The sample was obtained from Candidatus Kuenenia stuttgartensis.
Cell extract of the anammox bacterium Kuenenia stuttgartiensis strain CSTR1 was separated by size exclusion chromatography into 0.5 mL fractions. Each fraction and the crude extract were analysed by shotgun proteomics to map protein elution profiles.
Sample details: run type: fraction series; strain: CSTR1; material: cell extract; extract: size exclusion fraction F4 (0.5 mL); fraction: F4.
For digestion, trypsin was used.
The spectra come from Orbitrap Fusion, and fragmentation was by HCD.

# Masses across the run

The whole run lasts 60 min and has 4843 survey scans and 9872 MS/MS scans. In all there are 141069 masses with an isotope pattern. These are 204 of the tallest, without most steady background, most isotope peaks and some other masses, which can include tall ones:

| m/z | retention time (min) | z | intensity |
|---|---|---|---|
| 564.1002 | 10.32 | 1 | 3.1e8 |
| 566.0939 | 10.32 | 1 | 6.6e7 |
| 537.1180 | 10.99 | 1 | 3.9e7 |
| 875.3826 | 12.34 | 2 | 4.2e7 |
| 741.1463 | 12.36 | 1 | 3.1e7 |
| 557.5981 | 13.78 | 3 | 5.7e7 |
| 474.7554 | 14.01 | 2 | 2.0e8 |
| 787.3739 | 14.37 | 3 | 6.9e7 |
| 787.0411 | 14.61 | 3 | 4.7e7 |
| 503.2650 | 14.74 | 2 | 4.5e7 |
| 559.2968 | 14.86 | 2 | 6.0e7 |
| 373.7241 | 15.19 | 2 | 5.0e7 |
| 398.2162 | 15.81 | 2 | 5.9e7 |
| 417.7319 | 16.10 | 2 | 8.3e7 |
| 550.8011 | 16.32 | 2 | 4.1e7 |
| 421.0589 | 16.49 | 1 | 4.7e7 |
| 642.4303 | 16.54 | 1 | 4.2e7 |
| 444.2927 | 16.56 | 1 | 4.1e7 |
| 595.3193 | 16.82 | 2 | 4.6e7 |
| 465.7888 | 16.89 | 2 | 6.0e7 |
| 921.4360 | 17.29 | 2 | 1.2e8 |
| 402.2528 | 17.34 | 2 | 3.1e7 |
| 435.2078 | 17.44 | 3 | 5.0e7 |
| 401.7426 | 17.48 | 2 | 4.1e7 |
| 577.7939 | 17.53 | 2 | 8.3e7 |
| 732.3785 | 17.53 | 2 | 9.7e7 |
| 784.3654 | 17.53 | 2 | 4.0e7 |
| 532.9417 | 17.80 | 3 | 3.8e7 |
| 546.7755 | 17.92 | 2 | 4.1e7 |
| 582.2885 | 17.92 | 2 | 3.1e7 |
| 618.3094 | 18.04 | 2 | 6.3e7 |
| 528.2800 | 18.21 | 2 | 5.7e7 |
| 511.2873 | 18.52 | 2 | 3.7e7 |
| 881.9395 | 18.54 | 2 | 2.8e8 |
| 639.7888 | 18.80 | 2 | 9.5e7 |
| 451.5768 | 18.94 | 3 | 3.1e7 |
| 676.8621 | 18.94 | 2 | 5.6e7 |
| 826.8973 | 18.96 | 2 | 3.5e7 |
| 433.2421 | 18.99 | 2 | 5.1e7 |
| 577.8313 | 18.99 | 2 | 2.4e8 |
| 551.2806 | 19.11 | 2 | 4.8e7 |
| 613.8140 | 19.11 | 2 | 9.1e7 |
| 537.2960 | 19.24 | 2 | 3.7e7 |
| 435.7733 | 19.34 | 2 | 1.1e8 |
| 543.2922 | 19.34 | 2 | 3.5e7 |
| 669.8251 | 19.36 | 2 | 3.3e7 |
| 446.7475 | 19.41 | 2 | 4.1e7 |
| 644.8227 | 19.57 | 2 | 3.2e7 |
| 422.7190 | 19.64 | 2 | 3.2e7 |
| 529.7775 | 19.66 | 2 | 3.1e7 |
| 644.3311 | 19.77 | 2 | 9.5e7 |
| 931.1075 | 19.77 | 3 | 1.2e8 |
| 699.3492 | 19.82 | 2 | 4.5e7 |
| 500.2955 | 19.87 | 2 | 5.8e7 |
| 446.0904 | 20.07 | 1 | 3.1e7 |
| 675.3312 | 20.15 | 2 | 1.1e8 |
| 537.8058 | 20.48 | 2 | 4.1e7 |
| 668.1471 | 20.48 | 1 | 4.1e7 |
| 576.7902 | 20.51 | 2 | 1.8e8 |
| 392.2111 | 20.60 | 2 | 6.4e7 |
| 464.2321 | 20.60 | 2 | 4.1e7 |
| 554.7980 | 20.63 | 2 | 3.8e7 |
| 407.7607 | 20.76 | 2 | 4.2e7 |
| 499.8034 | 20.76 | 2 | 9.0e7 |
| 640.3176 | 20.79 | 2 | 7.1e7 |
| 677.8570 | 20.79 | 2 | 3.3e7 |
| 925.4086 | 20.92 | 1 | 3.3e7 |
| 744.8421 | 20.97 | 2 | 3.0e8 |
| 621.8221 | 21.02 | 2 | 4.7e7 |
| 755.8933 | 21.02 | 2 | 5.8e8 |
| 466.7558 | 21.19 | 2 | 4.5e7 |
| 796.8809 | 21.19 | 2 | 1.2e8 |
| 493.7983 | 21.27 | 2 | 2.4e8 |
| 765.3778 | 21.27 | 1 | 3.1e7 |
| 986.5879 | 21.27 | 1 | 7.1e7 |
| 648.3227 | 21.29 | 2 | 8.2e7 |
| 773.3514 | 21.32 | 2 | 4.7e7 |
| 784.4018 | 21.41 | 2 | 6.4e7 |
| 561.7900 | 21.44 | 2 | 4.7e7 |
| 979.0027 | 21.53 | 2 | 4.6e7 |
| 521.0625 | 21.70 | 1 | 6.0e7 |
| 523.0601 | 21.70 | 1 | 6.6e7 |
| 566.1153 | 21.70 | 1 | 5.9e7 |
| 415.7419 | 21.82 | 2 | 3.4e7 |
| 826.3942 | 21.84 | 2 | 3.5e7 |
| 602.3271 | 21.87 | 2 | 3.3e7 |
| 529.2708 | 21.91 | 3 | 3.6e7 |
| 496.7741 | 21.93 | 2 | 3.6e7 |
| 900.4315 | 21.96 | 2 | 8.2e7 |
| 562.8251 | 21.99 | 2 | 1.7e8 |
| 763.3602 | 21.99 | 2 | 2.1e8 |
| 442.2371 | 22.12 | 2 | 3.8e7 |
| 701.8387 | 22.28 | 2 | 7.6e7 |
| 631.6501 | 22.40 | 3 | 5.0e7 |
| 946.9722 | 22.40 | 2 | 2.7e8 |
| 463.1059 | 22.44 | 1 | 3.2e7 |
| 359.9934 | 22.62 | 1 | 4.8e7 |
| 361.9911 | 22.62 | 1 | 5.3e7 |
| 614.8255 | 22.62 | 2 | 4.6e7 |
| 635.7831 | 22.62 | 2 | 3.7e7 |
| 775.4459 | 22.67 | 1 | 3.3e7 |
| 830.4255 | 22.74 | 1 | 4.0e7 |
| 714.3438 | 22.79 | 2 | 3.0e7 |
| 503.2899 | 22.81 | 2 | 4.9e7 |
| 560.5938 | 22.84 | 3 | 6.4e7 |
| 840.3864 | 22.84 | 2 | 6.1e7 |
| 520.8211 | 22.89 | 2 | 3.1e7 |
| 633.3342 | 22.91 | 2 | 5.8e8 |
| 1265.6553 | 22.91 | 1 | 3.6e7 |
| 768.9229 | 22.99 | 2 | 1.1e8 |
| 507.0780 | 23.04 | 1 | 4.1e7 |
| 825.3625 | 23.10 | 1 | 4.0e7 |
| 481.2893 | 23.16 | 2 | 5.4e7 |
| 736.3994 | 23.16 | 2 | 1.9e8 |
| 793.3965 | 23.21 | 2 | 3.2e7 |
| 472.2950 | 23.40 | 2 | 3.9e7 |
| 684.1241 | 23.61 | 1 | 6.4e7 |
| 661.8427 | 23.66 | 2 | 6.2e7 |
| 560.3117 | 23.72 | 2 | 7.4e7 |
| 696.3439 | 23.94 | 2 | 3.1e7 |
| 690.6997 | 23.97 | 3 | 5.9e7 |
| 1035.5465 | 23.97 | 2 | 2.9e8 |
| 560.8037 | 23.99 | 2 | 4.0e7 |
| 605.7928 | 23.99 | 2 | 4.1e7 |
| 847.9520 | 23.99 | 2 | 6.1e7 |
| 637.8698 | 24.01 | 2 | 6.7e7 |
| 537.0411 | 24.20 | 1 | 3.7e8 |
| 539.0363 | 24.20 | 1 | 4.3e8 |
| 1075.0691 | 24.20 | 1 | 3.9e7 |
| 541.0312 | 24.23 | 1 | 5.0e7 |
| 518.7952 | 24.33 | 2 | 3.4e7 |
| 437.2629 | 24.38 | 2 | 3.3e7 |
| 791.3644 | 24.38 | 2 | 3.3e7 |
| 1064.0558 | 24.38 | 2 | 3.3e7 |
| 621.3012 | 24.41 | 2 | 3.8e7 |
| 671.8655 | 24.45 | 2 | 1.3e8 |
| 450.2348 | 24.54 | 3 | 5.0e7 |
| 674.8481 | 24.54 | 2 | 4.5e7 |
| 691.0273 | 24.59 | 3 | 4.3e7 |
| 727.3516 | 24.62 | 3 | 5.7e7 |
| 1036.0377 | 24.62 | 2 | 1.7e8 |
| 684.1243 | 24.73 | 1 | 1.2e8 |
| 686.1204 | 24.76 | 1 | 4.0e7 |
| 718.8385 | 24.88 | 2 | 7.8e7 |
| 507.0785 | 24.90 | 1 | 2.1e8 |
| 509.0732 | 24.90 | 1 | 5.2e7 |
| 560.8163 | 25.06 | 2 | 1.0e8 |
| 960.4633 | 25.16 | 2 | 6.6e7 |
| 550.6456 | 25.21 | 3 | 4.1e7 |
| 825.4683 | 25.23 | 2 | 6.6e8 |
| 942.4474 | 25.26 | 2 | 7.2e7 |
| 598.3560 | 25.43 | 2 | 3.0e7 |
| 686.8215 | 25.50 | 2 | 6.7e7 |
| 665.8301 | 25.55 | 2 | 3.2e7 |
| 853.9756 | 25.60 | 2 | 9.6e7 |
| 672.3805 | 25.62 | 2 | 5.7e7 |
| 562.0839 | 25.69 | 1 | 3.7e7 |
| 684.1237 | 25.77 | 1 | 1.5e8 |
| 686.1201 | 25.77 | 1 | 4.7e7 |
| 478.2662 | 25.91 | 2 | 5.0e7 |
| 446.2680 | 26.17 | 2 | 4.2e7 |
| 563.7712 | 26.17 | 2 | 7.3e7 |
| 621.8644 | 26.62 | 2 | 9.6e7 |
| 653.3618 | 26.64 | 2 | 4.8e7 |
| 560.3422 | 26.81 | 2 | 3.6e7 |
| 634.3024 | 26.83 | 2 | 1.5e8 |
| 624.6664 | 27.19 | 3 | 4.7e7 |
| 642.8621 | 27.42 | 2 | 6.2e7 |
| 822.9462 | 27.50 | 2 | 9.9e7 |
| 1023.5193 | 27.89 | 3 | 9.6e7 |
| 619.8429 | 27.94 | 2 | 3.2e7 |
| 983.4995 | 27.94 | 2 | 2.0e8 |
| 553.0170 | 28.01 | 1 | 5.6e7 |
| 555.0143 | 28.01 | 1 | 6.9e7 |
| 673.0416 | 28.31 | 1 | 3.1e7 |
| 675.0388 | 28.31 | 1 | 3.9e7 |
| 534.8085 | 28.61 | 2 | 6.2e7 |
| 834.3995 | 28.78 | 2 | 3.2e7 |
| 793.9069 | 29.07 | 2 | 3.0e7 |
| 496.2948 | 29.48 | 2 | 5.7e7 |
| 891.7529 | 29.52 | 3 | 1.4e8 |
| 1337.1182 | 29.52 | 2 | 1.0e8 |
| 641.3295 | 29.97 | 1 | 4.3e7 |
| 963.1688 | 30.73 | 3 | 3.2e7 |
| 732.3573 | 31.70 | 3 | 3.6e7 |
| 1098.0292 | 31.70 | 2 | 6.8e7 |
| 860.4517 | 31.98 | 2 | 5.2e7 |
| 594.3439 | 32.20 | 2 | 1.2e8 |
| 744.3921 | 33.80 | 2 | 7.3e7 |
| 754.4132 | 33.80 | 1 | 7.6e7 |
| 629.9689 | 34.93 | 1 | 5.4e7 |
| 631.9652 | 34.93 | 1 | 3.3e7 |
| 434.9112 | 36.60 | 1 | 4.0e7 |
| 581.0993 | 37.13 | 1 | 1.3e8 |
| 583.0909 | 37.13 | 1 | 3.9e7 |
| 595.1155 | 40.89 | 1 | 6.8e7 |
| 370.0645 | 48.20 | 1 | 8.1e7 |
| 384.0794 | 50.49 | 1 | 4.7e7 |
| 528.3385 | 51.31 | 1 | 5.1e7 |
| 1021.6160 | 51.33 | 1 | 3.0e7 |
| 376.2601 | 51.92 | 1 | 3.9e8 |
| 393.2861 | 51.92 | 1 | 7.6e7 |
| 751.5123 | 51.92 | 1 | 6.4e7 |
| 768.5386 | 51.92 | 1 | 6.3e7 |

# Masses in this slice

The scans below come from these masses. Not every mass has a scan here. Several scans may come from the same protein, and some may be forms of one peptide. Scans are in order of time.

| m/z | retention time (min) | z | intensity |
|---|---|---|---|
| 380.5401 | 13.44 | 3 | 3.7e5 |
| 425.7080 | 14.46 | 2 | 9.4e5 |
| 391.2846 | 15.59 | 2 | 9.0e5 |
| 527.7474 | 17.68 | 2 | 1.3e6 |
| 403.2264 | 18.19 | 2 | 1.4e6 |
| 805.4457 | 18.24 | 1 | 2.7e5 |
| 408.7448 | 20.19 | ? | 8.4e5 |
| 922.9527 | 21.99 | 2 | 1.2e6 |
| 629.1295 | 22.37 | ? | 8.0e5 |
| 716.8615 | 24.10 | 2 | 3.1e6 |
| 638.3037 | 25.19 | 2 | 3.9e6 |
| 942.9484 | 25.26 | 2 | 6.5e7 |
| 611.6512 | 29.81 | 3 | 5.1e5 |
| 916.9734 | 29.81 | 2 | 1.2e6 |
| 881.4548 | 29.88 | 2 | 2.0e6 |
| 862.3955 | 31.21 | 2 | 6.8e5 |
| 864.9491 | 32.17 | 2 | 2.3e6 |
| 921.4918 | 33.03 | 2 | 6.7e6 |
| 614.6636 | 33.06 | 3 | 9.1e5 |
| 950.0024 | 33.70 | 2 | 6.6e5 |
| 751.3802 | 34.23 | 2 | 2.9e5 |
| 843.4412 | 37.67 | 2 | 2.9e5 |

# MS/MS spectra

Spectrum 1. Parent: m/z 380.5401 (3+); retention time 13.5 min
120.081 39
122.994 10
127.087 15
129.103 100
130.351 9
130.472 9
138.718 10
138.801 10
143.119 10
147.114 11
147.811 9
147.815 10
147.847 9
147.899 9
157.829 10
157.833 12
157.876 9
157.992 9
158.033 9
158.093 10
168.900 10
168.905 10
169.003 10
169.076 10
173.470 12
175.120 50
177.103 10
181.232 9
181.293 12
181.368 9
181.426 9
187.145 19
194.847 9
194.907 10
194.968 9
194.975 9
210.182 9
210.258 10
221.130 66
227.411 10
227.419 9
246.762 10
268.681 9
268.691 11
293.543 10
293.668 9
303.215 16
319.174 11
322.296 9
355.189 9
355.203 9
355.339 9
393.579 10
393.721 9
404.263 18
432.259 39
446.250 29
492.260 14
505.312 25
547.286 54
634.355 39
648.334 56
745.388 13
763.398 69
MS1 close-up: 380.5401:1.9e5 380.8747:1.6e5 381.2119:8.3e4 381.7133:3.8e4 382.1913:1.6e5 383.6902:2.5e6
Ion assignments:
- 120.081: imm(F)
- 158.093: y1-NH3
- 175.120: y1
- 221.130: a2
- 303.215: y2
- 404.263: y3
- 446.250: y7 2+
- 505.312: y4
- 634.355: y5
- 745.388: y6-H2O
- 763.398: y6
Leading candidate: TFKEETTKR (prob. 0.99)
Source protein: Uncharacterized protein (KsCSTR_14590, Q1Q1C8, Kuenenia stuttgartiensis)

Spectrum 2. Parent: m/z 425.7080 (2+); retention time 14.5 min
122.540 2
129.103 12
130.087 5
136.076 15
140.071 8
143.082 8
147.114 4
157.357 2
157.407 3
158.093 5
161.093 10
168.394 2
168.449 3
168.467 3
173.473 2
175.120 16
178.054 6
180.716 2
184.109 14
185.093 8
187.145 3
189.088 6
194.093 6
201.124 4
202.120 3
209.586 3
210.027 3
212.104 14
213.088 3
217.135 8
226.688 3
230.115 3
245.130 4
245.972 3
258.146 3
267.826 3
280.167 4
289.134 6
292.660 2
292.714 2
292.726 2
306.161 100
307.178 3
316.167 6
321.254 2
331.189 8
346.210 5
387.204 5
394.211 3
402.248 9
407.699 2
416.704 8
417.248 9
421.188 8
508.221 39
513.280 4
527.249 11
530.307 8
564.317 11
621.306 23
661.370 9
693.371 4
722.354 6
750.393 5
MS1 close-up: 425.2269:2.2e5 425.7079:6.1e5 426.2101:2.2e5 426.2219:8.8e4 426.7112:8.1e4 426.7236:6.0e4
Ion assignments:
- 158.093: y1-NH3
- 175.120: y1
- 201.124: internal-IS
- 202.120: a2
- 212.104: b2-H2O
- 213.088: b2-NH3
- 230.115: b2
- 289.134: y2-NH3
- 306.161: y2
- 416.704: p-H2O 2+
- 421.188: y3
- 508.221: y4
- 527.249: b5-H2O
- 621.306: y5
- 722.354: y6
Leading candidate: QTISDMR (prob. 0.99)
Source protein: Uncharacterized protein (KsCSTR_14590, Q1Q1C8, Kuenenia stuttgartiensis)

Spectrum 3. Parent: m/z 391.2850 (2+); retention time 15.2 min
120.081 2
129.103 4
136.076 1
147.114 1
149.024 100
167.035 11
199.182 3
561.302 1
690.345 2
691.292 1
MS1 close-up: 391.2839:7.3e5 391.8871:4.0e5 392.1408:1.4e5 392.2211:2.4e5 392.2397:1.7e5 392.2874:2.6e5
Ion assignments: -
Leading candidate: no reliable match

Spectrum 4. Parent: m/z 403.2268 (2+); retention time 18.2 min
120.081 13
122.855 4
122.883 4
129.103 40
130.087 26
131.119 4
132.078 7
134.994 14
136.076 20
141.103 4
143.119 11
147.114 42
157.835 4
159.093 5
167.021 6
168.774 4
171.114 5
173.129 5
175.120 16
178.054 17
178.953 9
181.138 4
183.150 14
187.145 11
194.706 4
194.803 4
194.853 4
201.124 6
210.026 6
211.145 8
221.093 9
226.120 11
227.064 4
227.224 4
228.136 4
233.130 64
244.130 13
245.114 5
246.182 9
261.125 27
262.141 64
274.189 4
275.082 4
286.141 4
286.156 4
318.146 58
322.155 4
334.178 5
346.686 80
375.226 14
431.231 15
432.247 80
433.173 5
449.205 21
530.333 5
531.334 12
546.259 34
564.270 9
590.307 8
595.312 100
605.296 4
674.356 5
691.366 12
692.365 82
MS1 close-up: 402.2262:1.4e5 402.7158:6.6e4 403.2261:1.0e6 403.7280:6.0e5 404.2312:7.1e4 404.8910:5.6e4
Ion assignments:
- 129.103: y1-H2O
- 130.087: y1-NH3
- 136.076: imm(Y)
- 143.119: internal-GI-CO
- 147.114: y1
- 171.114: internal-GI
- 183.150: a2
- 211.145: b2
- 221.093: internal-YG
- 233.130: internal-PY-CO
- 244.130: y2-H2O
- 245.114: y2-NH3
- 261.125: internal-PY
- 262.141: y2
- 286.141: internal-GID
- 318.146: internal-PYG
- 334.178: internal-YGI
- 346.686: y6 2+
- 375.226: y3
- 431.231: b4
- 432.247: y4
- 449.205: internal-YGID
- 546.259: internal-PYGID
- 595.312: y5
- 674.356: y6-H2O
- 692.365: y6
Leading candidate: IPYGIDK (prob. 0.99)
Source protein: Protein HflK (hflK, A0A2C9CGU0, Kuenenia stuttgartiensis)

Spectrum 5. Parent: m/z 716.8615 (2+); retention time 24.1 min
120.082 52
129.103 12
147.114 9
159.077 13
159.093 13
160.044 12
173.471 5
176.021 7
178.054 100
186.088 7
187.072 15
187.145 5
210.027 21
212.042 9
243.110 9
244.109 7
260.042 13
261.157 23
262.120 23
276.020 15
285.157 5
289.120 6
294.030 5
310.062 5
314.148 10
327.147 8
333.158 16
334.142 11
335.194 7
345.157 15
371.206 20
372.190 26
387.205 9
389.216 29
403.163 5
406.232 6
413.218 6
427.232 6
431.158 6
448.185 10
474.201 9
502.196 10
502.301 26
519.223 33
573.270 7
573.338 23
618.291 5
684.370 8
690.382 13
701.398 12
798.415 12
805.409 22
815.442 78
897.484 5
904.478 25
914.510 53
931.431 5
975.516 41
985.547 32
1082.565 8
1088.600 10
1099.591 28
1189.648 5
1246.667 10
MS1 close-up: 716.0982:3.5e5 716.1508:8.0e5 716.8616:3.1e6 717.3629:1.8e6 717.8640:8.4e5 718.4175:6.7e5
Ion assignments:
- 120.082: imm(F)
- 129.103: y1-H2O
- 147.114: y1
- 159.077: a2
- 186.088: internal-NA
- 187.072: b2
- 243.110: internal-NQ
- 261.157: y2
- 262.120: internal-FN
- 285.157: internal-NAV
- 314.148: internal-NQA
- 333.158: internal-AFN
- 334.142: b3
- 371.206: y3-H2O
- 372.190: y3-NH3
- 389.216: y3
- 413.218: internal-AVNQ
- 427.232: internal-NQAI
- 431.158: b4-NH3
- 448.185: b4
- 502.196: b5-NH3
- 502.301: y4
- 519.223: b5
- 573.338: y5
- 618.291: b6
- 684.370: y6-NH3
- 701.398: y6
- 798.415: y7-NH3
- 815.442: y7
- 897.484: y8-NH3
- 914.510: y8
- 931.431: b9
- 985.547: y9
- 1082.565: y10-NH3
- 1099.591: y10
- 1246.667: y11
Leading candidate: DAFNAVNQAIQNK (prob. 0.99)
Source protein: Protein HflK (hflK, A0A2C9CGU0, Kuenenia stuttgartiensis)

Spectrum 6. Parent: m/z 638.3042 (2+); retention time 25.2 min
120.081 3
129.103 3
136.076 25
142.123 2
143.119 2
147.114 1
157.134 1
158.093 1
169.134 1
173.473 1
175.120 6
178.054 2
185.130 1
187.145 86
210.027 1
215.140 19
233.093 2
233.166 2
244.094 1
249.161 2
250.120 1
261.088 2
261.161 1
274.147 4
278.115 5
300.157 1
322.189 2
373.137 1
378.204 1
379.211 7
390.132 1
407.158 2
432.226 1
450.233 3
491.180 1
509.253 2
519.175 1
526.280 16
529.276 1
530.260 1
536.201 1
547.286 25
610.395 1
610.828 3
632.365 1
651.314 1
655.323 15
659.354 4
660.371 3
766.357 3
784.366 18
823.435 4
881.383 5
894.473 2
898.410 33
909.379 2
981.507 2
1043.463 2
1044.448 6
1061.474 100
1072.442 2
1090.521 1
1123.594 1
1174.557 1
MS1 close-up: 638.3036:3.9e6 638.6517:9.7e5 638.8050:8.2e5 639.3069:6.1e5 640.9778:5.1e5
Ion assignments:
- 120.081: imm(F)
- 136.076: imm(Y)
- 158.093: y1-NH3
- 175.120: y1
- 187.145: a2
- 215.140: b2
- 244.094: internal-NE
- 250.120: internal-YN-CO
- 278.115: internal-YN
- 322.189: y2
- 373.137: internal-NEE
- 378.204: b3
- 379.211: y3
- 407.158: internal-YNE
- 509.253: y4-NH3
- 526.280: y4
- 536.201: internal-YNEE
- 655.323: y5
- 766.357: y6-H2O
- 784.366: y6
- 881.383: y7-NH3
- 898.410: y7
- 1043.463: y8-H2O
- 1044.448: y8-NH3
- 1061.474: y8
- 1174.557: y9
Leading candidate: TIYNEEFGFR (prob. 0.99)
Source protein: Protein HflK (hflK, A0A2C9CGU0, Kuenenia stuttgartiensis)

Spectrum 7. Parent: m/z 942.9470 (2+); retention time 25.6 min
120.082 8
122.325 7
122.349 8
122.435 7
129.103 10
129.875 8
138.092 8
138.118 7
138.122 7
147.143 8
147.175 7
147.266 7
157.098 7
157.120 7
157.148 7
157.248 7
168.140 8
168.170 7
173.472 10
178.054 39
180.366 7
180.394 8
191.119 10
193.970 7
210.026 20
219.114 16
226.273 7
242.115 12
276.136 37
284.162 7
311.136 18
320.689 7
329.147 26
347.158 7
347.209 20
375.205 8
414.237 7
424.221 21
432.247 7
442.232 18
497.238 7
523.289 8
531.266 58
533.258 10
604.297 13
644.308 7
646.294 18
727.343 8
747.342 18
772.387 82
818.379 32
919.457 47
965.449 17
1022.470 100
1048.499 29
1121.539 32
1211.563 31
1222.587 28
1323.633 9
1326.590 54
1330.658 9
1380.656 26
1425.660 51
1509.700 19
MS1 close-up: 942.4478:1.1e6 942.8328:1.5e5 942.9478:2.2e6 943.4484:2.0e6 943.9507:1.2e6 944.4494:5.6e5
Ion assignments:
- 120.082: imm(F)
- 129.103: y1-H2O
- 242.115: b3-H2O
- 329.147: b4-H2O
- 347.158: b4
- 442.232: b5-H2O
- 497.238: internal-PAAQE
- 533.258: y4
- 604.297: y5
- 772.387: y7
- 919.457: y8
- 1048.499: y9
- 1211.563: y10
- 1326.590: y11
- 1425.660: y12
Leading candidate: GTTSIVDYEFPAAQEEK (prob. 0.99)
Source protein: Protein HflK (hflK, A0A2C9CGU0, Kuenenia stuttgartiensis)
Probable co-eluting peptide: AFGVEGTTVGFATDGANNR, charge 2, m/z 942.45; its peaks: b2 219.114, b3 276.136, b4 375.205, y5 531.266, y6 646.294, y7 747.342, y8 818.379, y9 965.449, y10 1022.470, y11 1121.539, y12 1222.587, y13 1323.633, y14 1380.656, y15 1509.700

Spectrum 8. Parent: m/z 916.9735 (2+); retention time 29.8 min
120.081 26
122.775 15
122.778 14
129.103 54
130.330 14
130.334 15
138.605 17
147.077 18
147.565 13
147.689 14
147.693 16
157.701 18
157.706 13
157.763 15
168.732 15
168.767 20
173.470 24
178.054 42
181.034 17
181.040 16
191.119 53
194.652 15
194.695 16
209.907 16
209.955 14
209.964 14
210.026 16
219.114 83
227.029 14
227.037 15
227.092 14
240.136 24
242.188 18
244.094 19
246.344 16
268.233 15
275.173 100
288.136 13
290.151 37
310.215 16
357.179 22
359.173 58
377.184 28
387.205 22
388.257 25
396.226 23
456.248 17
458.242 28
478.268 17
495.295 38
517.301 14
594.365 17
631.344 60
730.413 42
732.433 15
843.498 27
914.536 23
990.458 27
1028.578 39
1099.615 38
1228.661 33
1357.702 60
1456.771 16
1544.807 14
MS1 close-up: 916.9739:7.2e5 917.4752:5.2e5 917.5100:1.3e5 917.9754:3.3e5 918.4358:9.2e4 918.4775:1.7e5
Ion assignments:
- 120.081: imm(F)
- 147.077: y1
- 191.119: a2
- 219.114: b2
- 242.188: internal-IK
- 244.094: internal-NE
- 275.173: y2
- 290.151: b3
- 357.179: internal-NEI
- 359.173: b4-H2O
- 377.184: b4
- 388.257: y3
- 456.248: internal-LVNE
- 458.242: b5-H2O
- 517.301: y4
- 631.344: y5
- 730.413: y6
- 843.498: y7
- 914.536: y8
- 990.458: b10
- 1028.578: y9
- 1099.615: y10
- 1228.661: y11
- 1357.702: y12
- 1456.771: y13
Leading candidate: AFASVEEANALVNEIKQ (prob. 0.99)
Source protein: Uncharacterized protein (KsCSTR_14590, Q1Q1C8, Kuenenia stuttgartiensis)

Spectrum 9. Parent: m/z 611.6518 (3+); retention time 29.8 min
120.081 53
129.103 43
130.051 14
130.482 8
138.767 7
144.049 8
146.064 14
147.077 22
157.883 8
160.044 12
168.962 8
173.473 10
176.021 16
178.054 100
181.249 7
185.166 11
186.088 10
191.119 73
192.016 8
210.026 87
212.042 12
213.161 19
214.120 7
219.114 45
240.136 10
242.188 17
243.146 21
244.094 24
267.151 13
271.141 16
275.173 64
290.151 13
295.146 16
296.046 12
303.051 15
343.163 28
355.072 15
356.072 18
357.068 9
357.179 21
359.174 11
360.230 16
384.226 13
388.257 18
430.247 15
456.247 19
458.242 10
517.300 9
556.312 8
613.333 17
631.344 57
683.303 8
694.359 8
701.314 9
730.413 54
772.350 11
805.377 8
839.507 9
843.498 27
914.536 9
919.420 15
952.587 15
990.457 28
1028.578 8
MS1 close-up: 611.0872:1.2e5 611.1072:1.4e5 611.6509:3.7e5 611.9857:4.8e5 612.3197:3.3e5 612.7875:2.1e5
The same neutral mass as scan 8, in a different charge state and at about the same time. Shared peaks include that scan's y2, y3, y4, y5, y6, y7, y8 and y9.
Ion assignments:
- 120.081: imm(F)
- 130.051: y1-NH3
- 147.077: y1
- 185.166: internal-LV-CO
- 186.088: internal-AN
- 191.119: a2
- 213.161: internal-LV
- 214.120: internal-VN
- 219.114: b2
- 242.188: internal-IK
- 244.094: internal-NE
- 275.173: y2
- 290.151: b3
- 343.163: internal-VNE
- 357.179: internal-NEI
- 359.174: b4-H2O
- 388.257: y3
- 456.247: internal-LVNE
- 458.242: b5-H2O
- 517.300: y4
- 613.333: y5-H2O
- 631.344: y5
- 730.413: y6
- 805.377: b8
- 843.498: y7
- 914.536: y8
- 919.420: b9
- 990.457: b10
- 1028.578: y9
Leading candidate: AFASVEEANALVNEIKQ (prob. 0.99)
Source protein: Uncharacterized protein (KsCSTR_14590, Q1Q1C8, Kuenenia stuttgartiensis)

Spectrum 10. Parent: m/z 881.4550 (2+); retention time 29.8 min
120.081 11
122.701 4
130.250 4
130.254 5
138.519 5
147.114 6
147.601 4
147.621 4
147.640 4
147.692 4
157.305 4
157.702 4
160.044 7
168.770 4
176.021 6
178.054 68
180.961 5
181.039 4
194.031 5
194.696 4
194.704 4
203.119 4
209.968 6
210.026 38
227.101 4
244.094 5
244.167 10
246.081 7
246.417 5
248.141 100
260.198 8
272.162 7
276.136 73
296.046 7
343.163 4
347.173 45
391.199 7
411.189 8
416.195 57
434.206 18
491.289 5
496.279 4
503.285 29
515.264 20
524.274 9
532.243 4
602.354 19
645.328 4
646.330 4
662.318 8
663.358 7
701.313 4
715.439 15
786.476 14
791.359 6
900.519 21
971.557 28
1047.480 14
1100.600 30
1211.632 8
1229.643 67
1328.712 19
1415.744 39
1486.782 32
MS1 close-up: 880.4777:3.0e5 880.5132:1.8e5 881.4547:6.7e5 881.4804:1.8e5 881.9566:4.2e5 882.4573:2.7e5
Ion assignments:
- 120.081: imm(F)
- 147.114: y1
- 244.094: internal-NE
- 248.141: a2
- 260.198: y2
- 276.136: b2
- 343.163: internal-VNE
- 347.173: b3
- 416.195: b4-H2O
- 434.206: b4
- 503.285: y4
- 515.264: b5-H2O
- 602.354: y5
- 662.318: b6
- 715.439: y6
- 786.476: y7
- 791.359: b7
- 900.519: y8
- 971.557: y9
- 1047.480: b10
- 1100.600: y10
- 1211.632: y11-H2O
- 1229.643: y11
- 1328.712: y12
- 1415.744: y13
- 1486.782: y14
Leading candidate: [Carbamidomethyl]-AFASVEEANALVNEIK (prob. 0.70)
Source protein: Uncharacterized protein (KsCSTR_14590, Q1Q1C8, Kuenenia stuttgartiensis), if the peptide is right

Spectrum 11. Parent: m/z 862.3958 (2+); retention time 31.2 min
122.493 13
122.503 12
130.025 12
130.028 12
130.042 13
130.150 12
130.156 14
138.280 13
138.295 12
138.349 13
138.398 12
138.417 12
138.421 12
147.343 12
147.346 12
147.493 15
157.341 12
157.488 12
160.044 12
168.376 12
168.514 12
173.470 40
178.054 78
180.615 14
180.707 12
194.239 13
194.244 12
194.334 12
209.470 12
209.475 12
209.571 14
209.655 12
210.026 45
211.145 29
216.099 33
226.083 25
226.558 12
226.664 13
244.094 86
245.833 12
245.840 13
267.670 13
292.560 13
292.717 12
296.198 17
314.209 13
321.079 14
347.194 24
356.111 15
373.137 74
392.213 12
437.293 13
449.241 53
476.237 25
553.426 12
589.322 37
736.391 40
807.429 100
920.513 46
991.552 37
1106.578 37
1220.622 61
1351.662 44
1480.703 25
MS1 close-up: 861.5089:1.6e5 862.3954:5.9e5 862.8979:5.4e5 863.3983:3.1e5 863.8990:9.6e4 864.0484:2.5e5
Ion assignments:
- 216.099: a2
- 226.083: b2-H2O
- 244.094: b2
- 347.194: y3
- 356.111: b3-NH3
- 373.137: b3
- 476.237: y4
- 589.322: y5
- 736.391: y6
- 807.429: y7
- 920.513: y8
- 991.552: y9
- 1106.578: y10
- 1220.622: y11
- 1351.662: y12
- 1480.703: y13
Leading candidate: NEEMNDAIAFLEAEK (prob. 0.99)
Source protein: Uncharacterized protein (KsCSTR_14590, Q1Q1C8, Kuenenia stuttgartiensis)

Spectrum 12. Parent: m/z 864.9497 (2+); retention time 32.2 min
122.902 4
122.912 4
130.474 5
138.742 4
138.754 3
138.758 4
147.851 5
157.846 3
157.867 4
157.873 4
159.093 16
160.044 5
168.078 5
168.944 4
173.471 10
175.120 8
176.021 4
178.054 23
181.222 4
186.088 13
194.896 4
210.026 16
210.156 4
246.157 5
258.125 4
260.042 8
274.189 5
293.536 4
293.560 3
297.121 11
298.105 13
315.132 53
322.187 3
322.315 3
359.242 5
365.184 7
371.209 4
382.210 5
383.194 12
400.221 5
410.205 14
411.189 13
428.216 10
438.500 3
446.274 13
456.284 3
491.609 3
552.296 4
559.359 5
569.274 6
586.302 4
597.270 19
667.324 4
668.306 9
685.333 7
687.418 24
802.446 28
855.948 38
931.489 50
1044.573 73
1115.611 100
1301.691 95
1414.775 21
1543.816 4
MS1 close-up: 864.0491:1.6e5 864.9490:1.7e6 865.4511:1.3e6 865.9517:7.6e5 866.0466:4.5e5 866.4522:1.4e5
Ion assignments:
- 159.093: imm(W)
- 168.078: b2-H2O
- 175.120: y1
- 186.088: b2
- 246.157: y2
- 258.125: internal-WA
- 297.121: b3-H2O
- 298.105: b3-NH3
- 315.132: b3
- 359.242: y3
- 371.209: internal-IWA
- 400.221: a4
- 410.205: b4-H2O
- 411.189: b4-NH3
- 428.216: b4
- 446.274: y4
- 559.359: y5
- 597.270: b5-NH3
- 667.324: b6-H2O
- 668.306: b6-NH3
- 685.333: b6
- 687.418: y6
- 802.446: y7
- 855.948: p-H2O 2+
- 931.489: y8
- 1044.573: y9
- 1115.611: y10
- 1301.691: y11
- 1414.775: y12
- 1543.816: y13
Leading candidate: QGEIWALEDQLSLAR (prob. 0.99)
Source protein: Uncharacterized protein (KsCSTR_14590, Q1Q1C8, Kuenenia stuttgartiensis)

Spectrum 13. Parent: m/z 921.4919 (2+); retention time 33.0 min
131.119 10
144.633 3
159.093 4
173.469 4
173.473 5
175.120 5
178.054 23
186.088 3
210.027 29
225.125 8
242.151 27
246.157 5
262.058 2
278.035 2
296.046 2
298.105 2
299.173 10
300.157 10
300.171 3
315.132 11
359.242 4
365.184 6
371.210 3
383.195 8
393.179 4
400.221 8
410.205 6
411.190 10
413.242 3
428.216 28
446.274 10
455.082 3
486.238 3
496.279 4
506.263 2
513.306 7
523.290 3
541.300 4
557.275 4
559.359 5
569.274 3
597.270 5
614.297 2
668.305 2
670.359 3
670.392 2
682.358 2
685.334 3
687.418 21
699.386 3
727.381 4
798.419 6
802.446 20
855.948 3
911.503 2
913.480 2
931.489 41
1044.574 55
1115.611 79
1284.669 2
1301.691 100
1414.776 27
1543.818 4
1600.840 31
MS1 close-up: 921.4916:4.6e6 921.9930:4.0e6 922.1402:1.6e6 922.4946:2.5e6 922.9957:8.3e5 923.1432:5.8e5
Compared with scan 12, this peptide measures about 113.08 Da heavier. Recurring here: that scan's y6, y7, y8, y9, y10, y11, y12 and y13. Moved by the same mass: that scan's b2 to 299.173 (b3 here), b3 to 428.216 (b4 here), b4 to 541.300 (b5 here), b6 to 798.419 (b7 here).
Ion assignments:
- 159.093: imm(W)
- 175.120: y1
- 186.088: internal-QG
- 225.125: b2-NH3
- 242.151: b2
- 246.157: y2
- 299.173: b3
- 300.157: internal-GEI
- 300.171: internal-IW
- 315.132: internal-QGE
- 359.242: y3
- 371.210: internal-IWA
- 400.221: a4
- 410.205: b4-H2O
- 411.190: b4-NH3
- 428.216: b4
- 446.274: y4
- 486.238: internal-GEIW
- 513.306: a5
- 523.290: b5-H2O
- 541.300: b5
- 559.359: y5
- 670.392: y6-NH3
- 687.418: y6
- 699.386: a6
- 727.381: b6
- 798.419: b7
- 802.446: y7
- 855.948: y15-H2O 2+
- 911.503: b8
- 913.480: y8-H2O
- 931.489: y8
- 1044.574: y9
- 1115.611: y10
- 1284.669: y11-NH3
- 1301.691: y11
- 1414.776: y12
- 1543.818: y13
- 1600.840: y14
Leading candidate: LQGEIWALEDQLSLAR (prob. 0.99)
Source protein: Uncharacterized protein (KsCSTR_14590, Q1Q1C8, Kuenenia stuttgartiensis)

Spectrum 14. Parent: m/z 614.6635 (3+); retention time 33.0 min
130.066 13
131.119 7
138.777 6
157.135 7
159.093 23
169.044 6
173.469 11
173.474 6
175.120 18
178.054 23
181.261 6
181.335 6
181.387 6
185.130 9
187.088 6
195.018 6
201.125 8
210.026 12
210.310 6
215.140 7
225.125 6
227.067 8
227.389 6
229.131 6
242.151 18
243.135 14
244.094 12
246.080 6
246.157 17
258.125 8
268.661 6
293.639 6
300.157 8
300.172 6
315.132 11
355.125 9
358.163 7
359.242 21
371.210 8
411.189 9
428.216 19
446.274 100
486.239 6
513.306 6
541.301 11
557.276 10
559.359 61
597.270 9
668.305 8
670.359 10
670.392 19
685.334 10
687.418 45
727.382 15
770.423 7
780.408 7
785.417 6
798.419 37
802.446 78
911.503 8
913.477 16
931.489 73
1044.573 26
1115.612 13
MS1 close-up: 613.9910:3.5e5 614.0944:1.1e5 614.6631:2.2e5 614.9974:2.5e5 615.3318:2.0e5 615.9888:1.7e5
Same neutral mass as scan 13, in a different charge state and at about the same time. Shared peaks include scan 13's y3, y4, y5, y6, y7, y8, y9 and y10.
Ion assignments:
- 157.135: internal-AL-CO
- 159.093: imm(W)
- 175.120: y1
- 185.130: internal-AL
- 201.125: internal-LS
- 215.140: internal-EI-CO
- 225.125: b2-NH3
- 229.131: y2-NH3
- 242.151: b2
- 243.135: internal-EI
- 244.094: internal-DQ
- 246.157: y2
- 258.125: internal-WA
- 300.157: internal-GEI
- 300.172: internal-IW
- 315.132: internal-QGE
- 358.163: internal-LED
- 359.242: y3
- 371.210: internal-IWA
- 411.189: b4-NH3
- 428.216: b4
- 446.274: y4
- 486.239: internal-GEIW
- 513.306: a5
- 541.301: b5
- 559.359: y5
- 670.392: y6-NH3
- 687.418: y6
- 727.382: b6
- 770.423: a7
- 780.408: b7-H2O
- 785.417: y7-NH3
- 798.419: b7
- 802.446: y7
- 911.503: b8
- 913.477: y8-H2O
- 931.489: y8
- 1044.573: y9
- 1115.612: y10
Leading candidate: LQGEIWALEDQLSLAR (prob. 0.99)
Source protein: Uncharacterized protein (KsCSTR_14590, Q1Q1C8, Kuenenia stuttgartiensis)

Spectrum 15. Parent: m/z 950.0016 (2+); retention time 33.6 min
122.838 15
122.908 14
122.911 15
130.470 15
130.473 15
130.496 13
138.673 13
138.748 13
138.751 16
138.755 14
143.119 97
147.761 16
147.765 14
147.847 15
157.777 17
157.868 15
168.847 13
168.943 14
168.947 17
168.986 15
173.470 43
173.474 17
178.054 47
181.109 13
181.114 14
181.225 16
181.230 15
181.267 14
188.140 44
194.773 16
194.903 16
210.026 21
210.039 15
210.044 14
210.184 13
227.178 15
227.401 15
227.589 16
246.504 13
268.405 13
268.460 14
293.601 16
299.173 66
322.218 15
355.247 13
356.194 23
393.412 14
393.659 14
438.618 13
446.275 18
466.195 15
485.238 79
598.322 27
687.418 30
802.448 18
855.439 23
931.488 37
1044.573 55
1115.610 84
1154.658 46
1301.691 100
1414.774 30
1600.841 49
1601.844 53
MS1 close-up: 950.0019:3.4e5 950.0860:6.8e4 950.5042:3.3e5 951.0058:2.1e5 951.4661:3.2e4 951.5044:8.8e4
Relative to scan 13, this peptide measures about 57.02 Da heavier. Shared peaks include that scan's y6, y7, y8, y9, y10, y11, y12 and y14. Moved by the same mass: that scan's b2 to 299.173, b3 to 356.194, b4 to 485.238, b5 to 598.322, b7 to 855.439.
Ion assignments:
- 143.119: a1
- 299.173: b2
- 356.194: b3
- 446.275: y4
- 485.238: b4
- 598.322: b5
- 687.418: y6
- 802.448: y7
- 855.439: b7
- 931.488: y8
- 1044.573: y9
- 1115.610: y10
- 1301.691: y11
- 1414.774: y12
- 1600.841: y14
- 1601.844: y14 isotope
Leading candidate: [Carbamidomethyl]-LQGEIWALEDQLSLAR (prob. 0.70)
Source protein: Uncharacterized protein (KsCSTR_14590, Q1Q1C8, Kuenenia stuttgartiensis), if the peptide is right

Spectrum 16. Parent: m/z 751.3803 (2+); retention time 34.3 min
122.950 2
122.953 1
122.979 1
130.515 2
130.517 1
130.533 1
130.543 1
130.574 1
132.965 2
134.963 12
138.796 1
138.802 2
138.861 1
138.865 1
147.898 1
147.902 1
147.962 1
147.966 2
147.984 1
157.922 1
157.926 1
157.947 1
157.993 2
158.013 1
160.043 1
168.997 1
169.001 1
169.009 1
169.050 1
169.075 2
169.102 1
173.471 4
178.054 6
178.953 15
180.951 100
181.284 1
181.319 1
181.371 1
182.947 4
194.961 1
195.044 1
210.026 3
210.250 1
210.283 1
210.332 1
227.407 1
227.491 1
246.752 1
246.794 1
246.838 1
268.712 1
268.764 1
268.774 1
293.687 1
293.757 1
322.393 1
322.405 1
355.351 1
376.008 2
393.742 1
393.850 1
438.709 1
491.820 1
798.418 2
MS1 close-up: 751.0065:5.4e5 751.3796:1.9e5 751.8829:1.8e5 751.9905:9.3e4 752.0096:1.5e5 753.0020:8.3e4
Ion assignments:
- 798.418: b7
Leading candidate: LQGEIWALEDQLS (prob. 0.45)
Source protein: Uncharacterized protein (KsCSTR_14590, Q1Q1C8, Kuenenia stuttgartiensis), if the peptide is right

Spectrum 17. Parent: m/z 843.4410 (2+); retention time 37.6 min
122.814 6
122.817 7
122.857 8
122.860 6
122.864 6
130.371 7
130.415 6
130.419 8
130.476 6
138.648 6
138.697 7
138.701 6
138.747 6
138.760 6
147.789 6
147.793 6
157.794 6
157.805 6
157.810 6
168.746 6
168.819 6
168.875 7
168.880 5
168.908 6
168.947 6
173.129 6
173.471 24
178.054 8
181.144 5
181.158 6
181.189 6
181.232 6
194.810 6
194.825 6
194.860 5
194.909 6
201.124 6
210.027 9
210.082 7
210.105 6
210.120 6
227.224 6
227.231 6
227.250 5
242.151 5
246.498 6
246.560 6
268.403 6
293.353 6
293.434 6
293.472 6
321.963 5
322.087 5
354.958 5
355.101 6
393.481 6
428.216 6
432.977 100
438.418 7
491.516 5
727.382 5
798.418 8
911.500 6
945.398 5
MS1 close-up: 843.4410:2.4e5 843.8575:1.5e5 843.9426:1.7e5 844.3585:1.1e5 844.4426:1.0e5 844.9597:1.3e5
Against scan 14, this peptide measures about 156.10 Da lighter. Shared peaks include that scan's b2, b4, b6, b7 and b8.
Ion assignments:
- 242.151: b2
- 428.216: b4
- 727.382: b6
- 798.418: b7
- 911.500: b8
Leading candidate: LQGEIWALEDQLSLA (prob. 0.70)
Source protein: Uncharacterized protein (KsCSTR_14590, Q1Q1C8, Kuenenia stuttgartiensis), if the peptide is right

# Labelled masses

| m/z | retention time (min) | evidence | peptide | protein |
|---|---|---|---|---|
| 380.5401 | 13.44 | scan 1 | TFKEETTKR | Uncharacterized protein (Q1Q1C8) |
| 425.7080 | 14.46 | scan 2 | QTISDMR | Uncharacterized protein (Q1Q1C8) |
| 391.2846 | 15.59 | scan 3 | no label | - |
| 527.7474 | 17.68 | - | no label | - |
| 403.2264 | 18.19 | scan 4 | IPYGIDK | hflK |
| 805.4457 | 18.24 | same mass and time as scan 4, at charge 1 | IPYGIDK | hflK |
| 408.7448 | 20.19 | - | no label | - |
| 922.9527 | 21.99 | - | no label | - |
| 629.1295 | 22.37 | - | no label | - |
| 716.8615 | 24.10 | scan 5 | DAFNAVNQAIQNK | hflK |
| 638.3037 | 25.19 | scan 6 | TIYNEEFGFR | hflK |
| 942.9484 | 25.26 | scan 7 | GTTSIVDYEFPAAQEEK | hflK |
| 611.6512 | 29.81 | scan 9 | AFASVEEANALVNEIKQ | Uncharacterized protein (Q1Q1C8) |
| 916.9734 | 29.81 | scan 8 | AFASVEEANALVNEIKQ | Uncharacterized protein (Q1Q1C8) |
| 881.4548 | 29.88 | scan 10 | [Carbamidomethyl]-AFASVEEANALVNEIK (uncertain) | Uncharacterized protein (Q1Q1C8), if the peptide is right |
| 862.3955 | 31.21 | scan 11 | NEEMNDAIAFLEAEK | Uncharacterized protein (Q1Q1C8) |
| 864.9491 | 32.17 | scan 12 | QGEIWALEDQLSLAR | Uncharacterized protein (Q1Q1C8) |
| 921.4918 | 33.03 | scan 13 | LQGEIWALEDQLSLAR | Uncharacterized protein (Q1Q1C8) |
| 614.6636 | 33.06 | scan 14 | LQGEIWALEDQLSLAR | Uncharacterized protein (Q1Q1C8) |
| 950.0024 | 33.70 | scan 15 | [Carbamidomethyl]-LQGEIWALEDQLSLAR (uncertain) | Uncharacterized protein (Q1Q1C8), if the peptide is right |
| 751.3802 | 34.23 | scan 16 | LQGEIWALEDQLS (only a guess) | Uncharacterized protein (Q1Q1C8), if the peptide is right |
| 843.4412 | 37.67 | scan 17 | LQGEIWALEDQLSLA (uncertain) | Uncharacterized protein (Q1Q1C8), if the peptide is right |

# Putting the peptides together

- Scans 1, 2, 8, 9, 11, 12, 13 and 14: 6 peptides of Uncharacterized protein (KsCSTR_14590, Q1Q1C8, Kuenenia stuttgartiensis). These scans cover residues 50-58, 62-78, 101-115 and 118-140 of its 143 residues. Scans 10, 15, 16 and 17 may belong here too.
- Scans 4, 5, 6 and 7: 4 peptides of Protein HflK (hflK, A0A2C9CGU0, Kuenenia stuttgartiensis). These scans cover residues 73-79, 87-96, 101-117 and 219-231 of its 334 residues.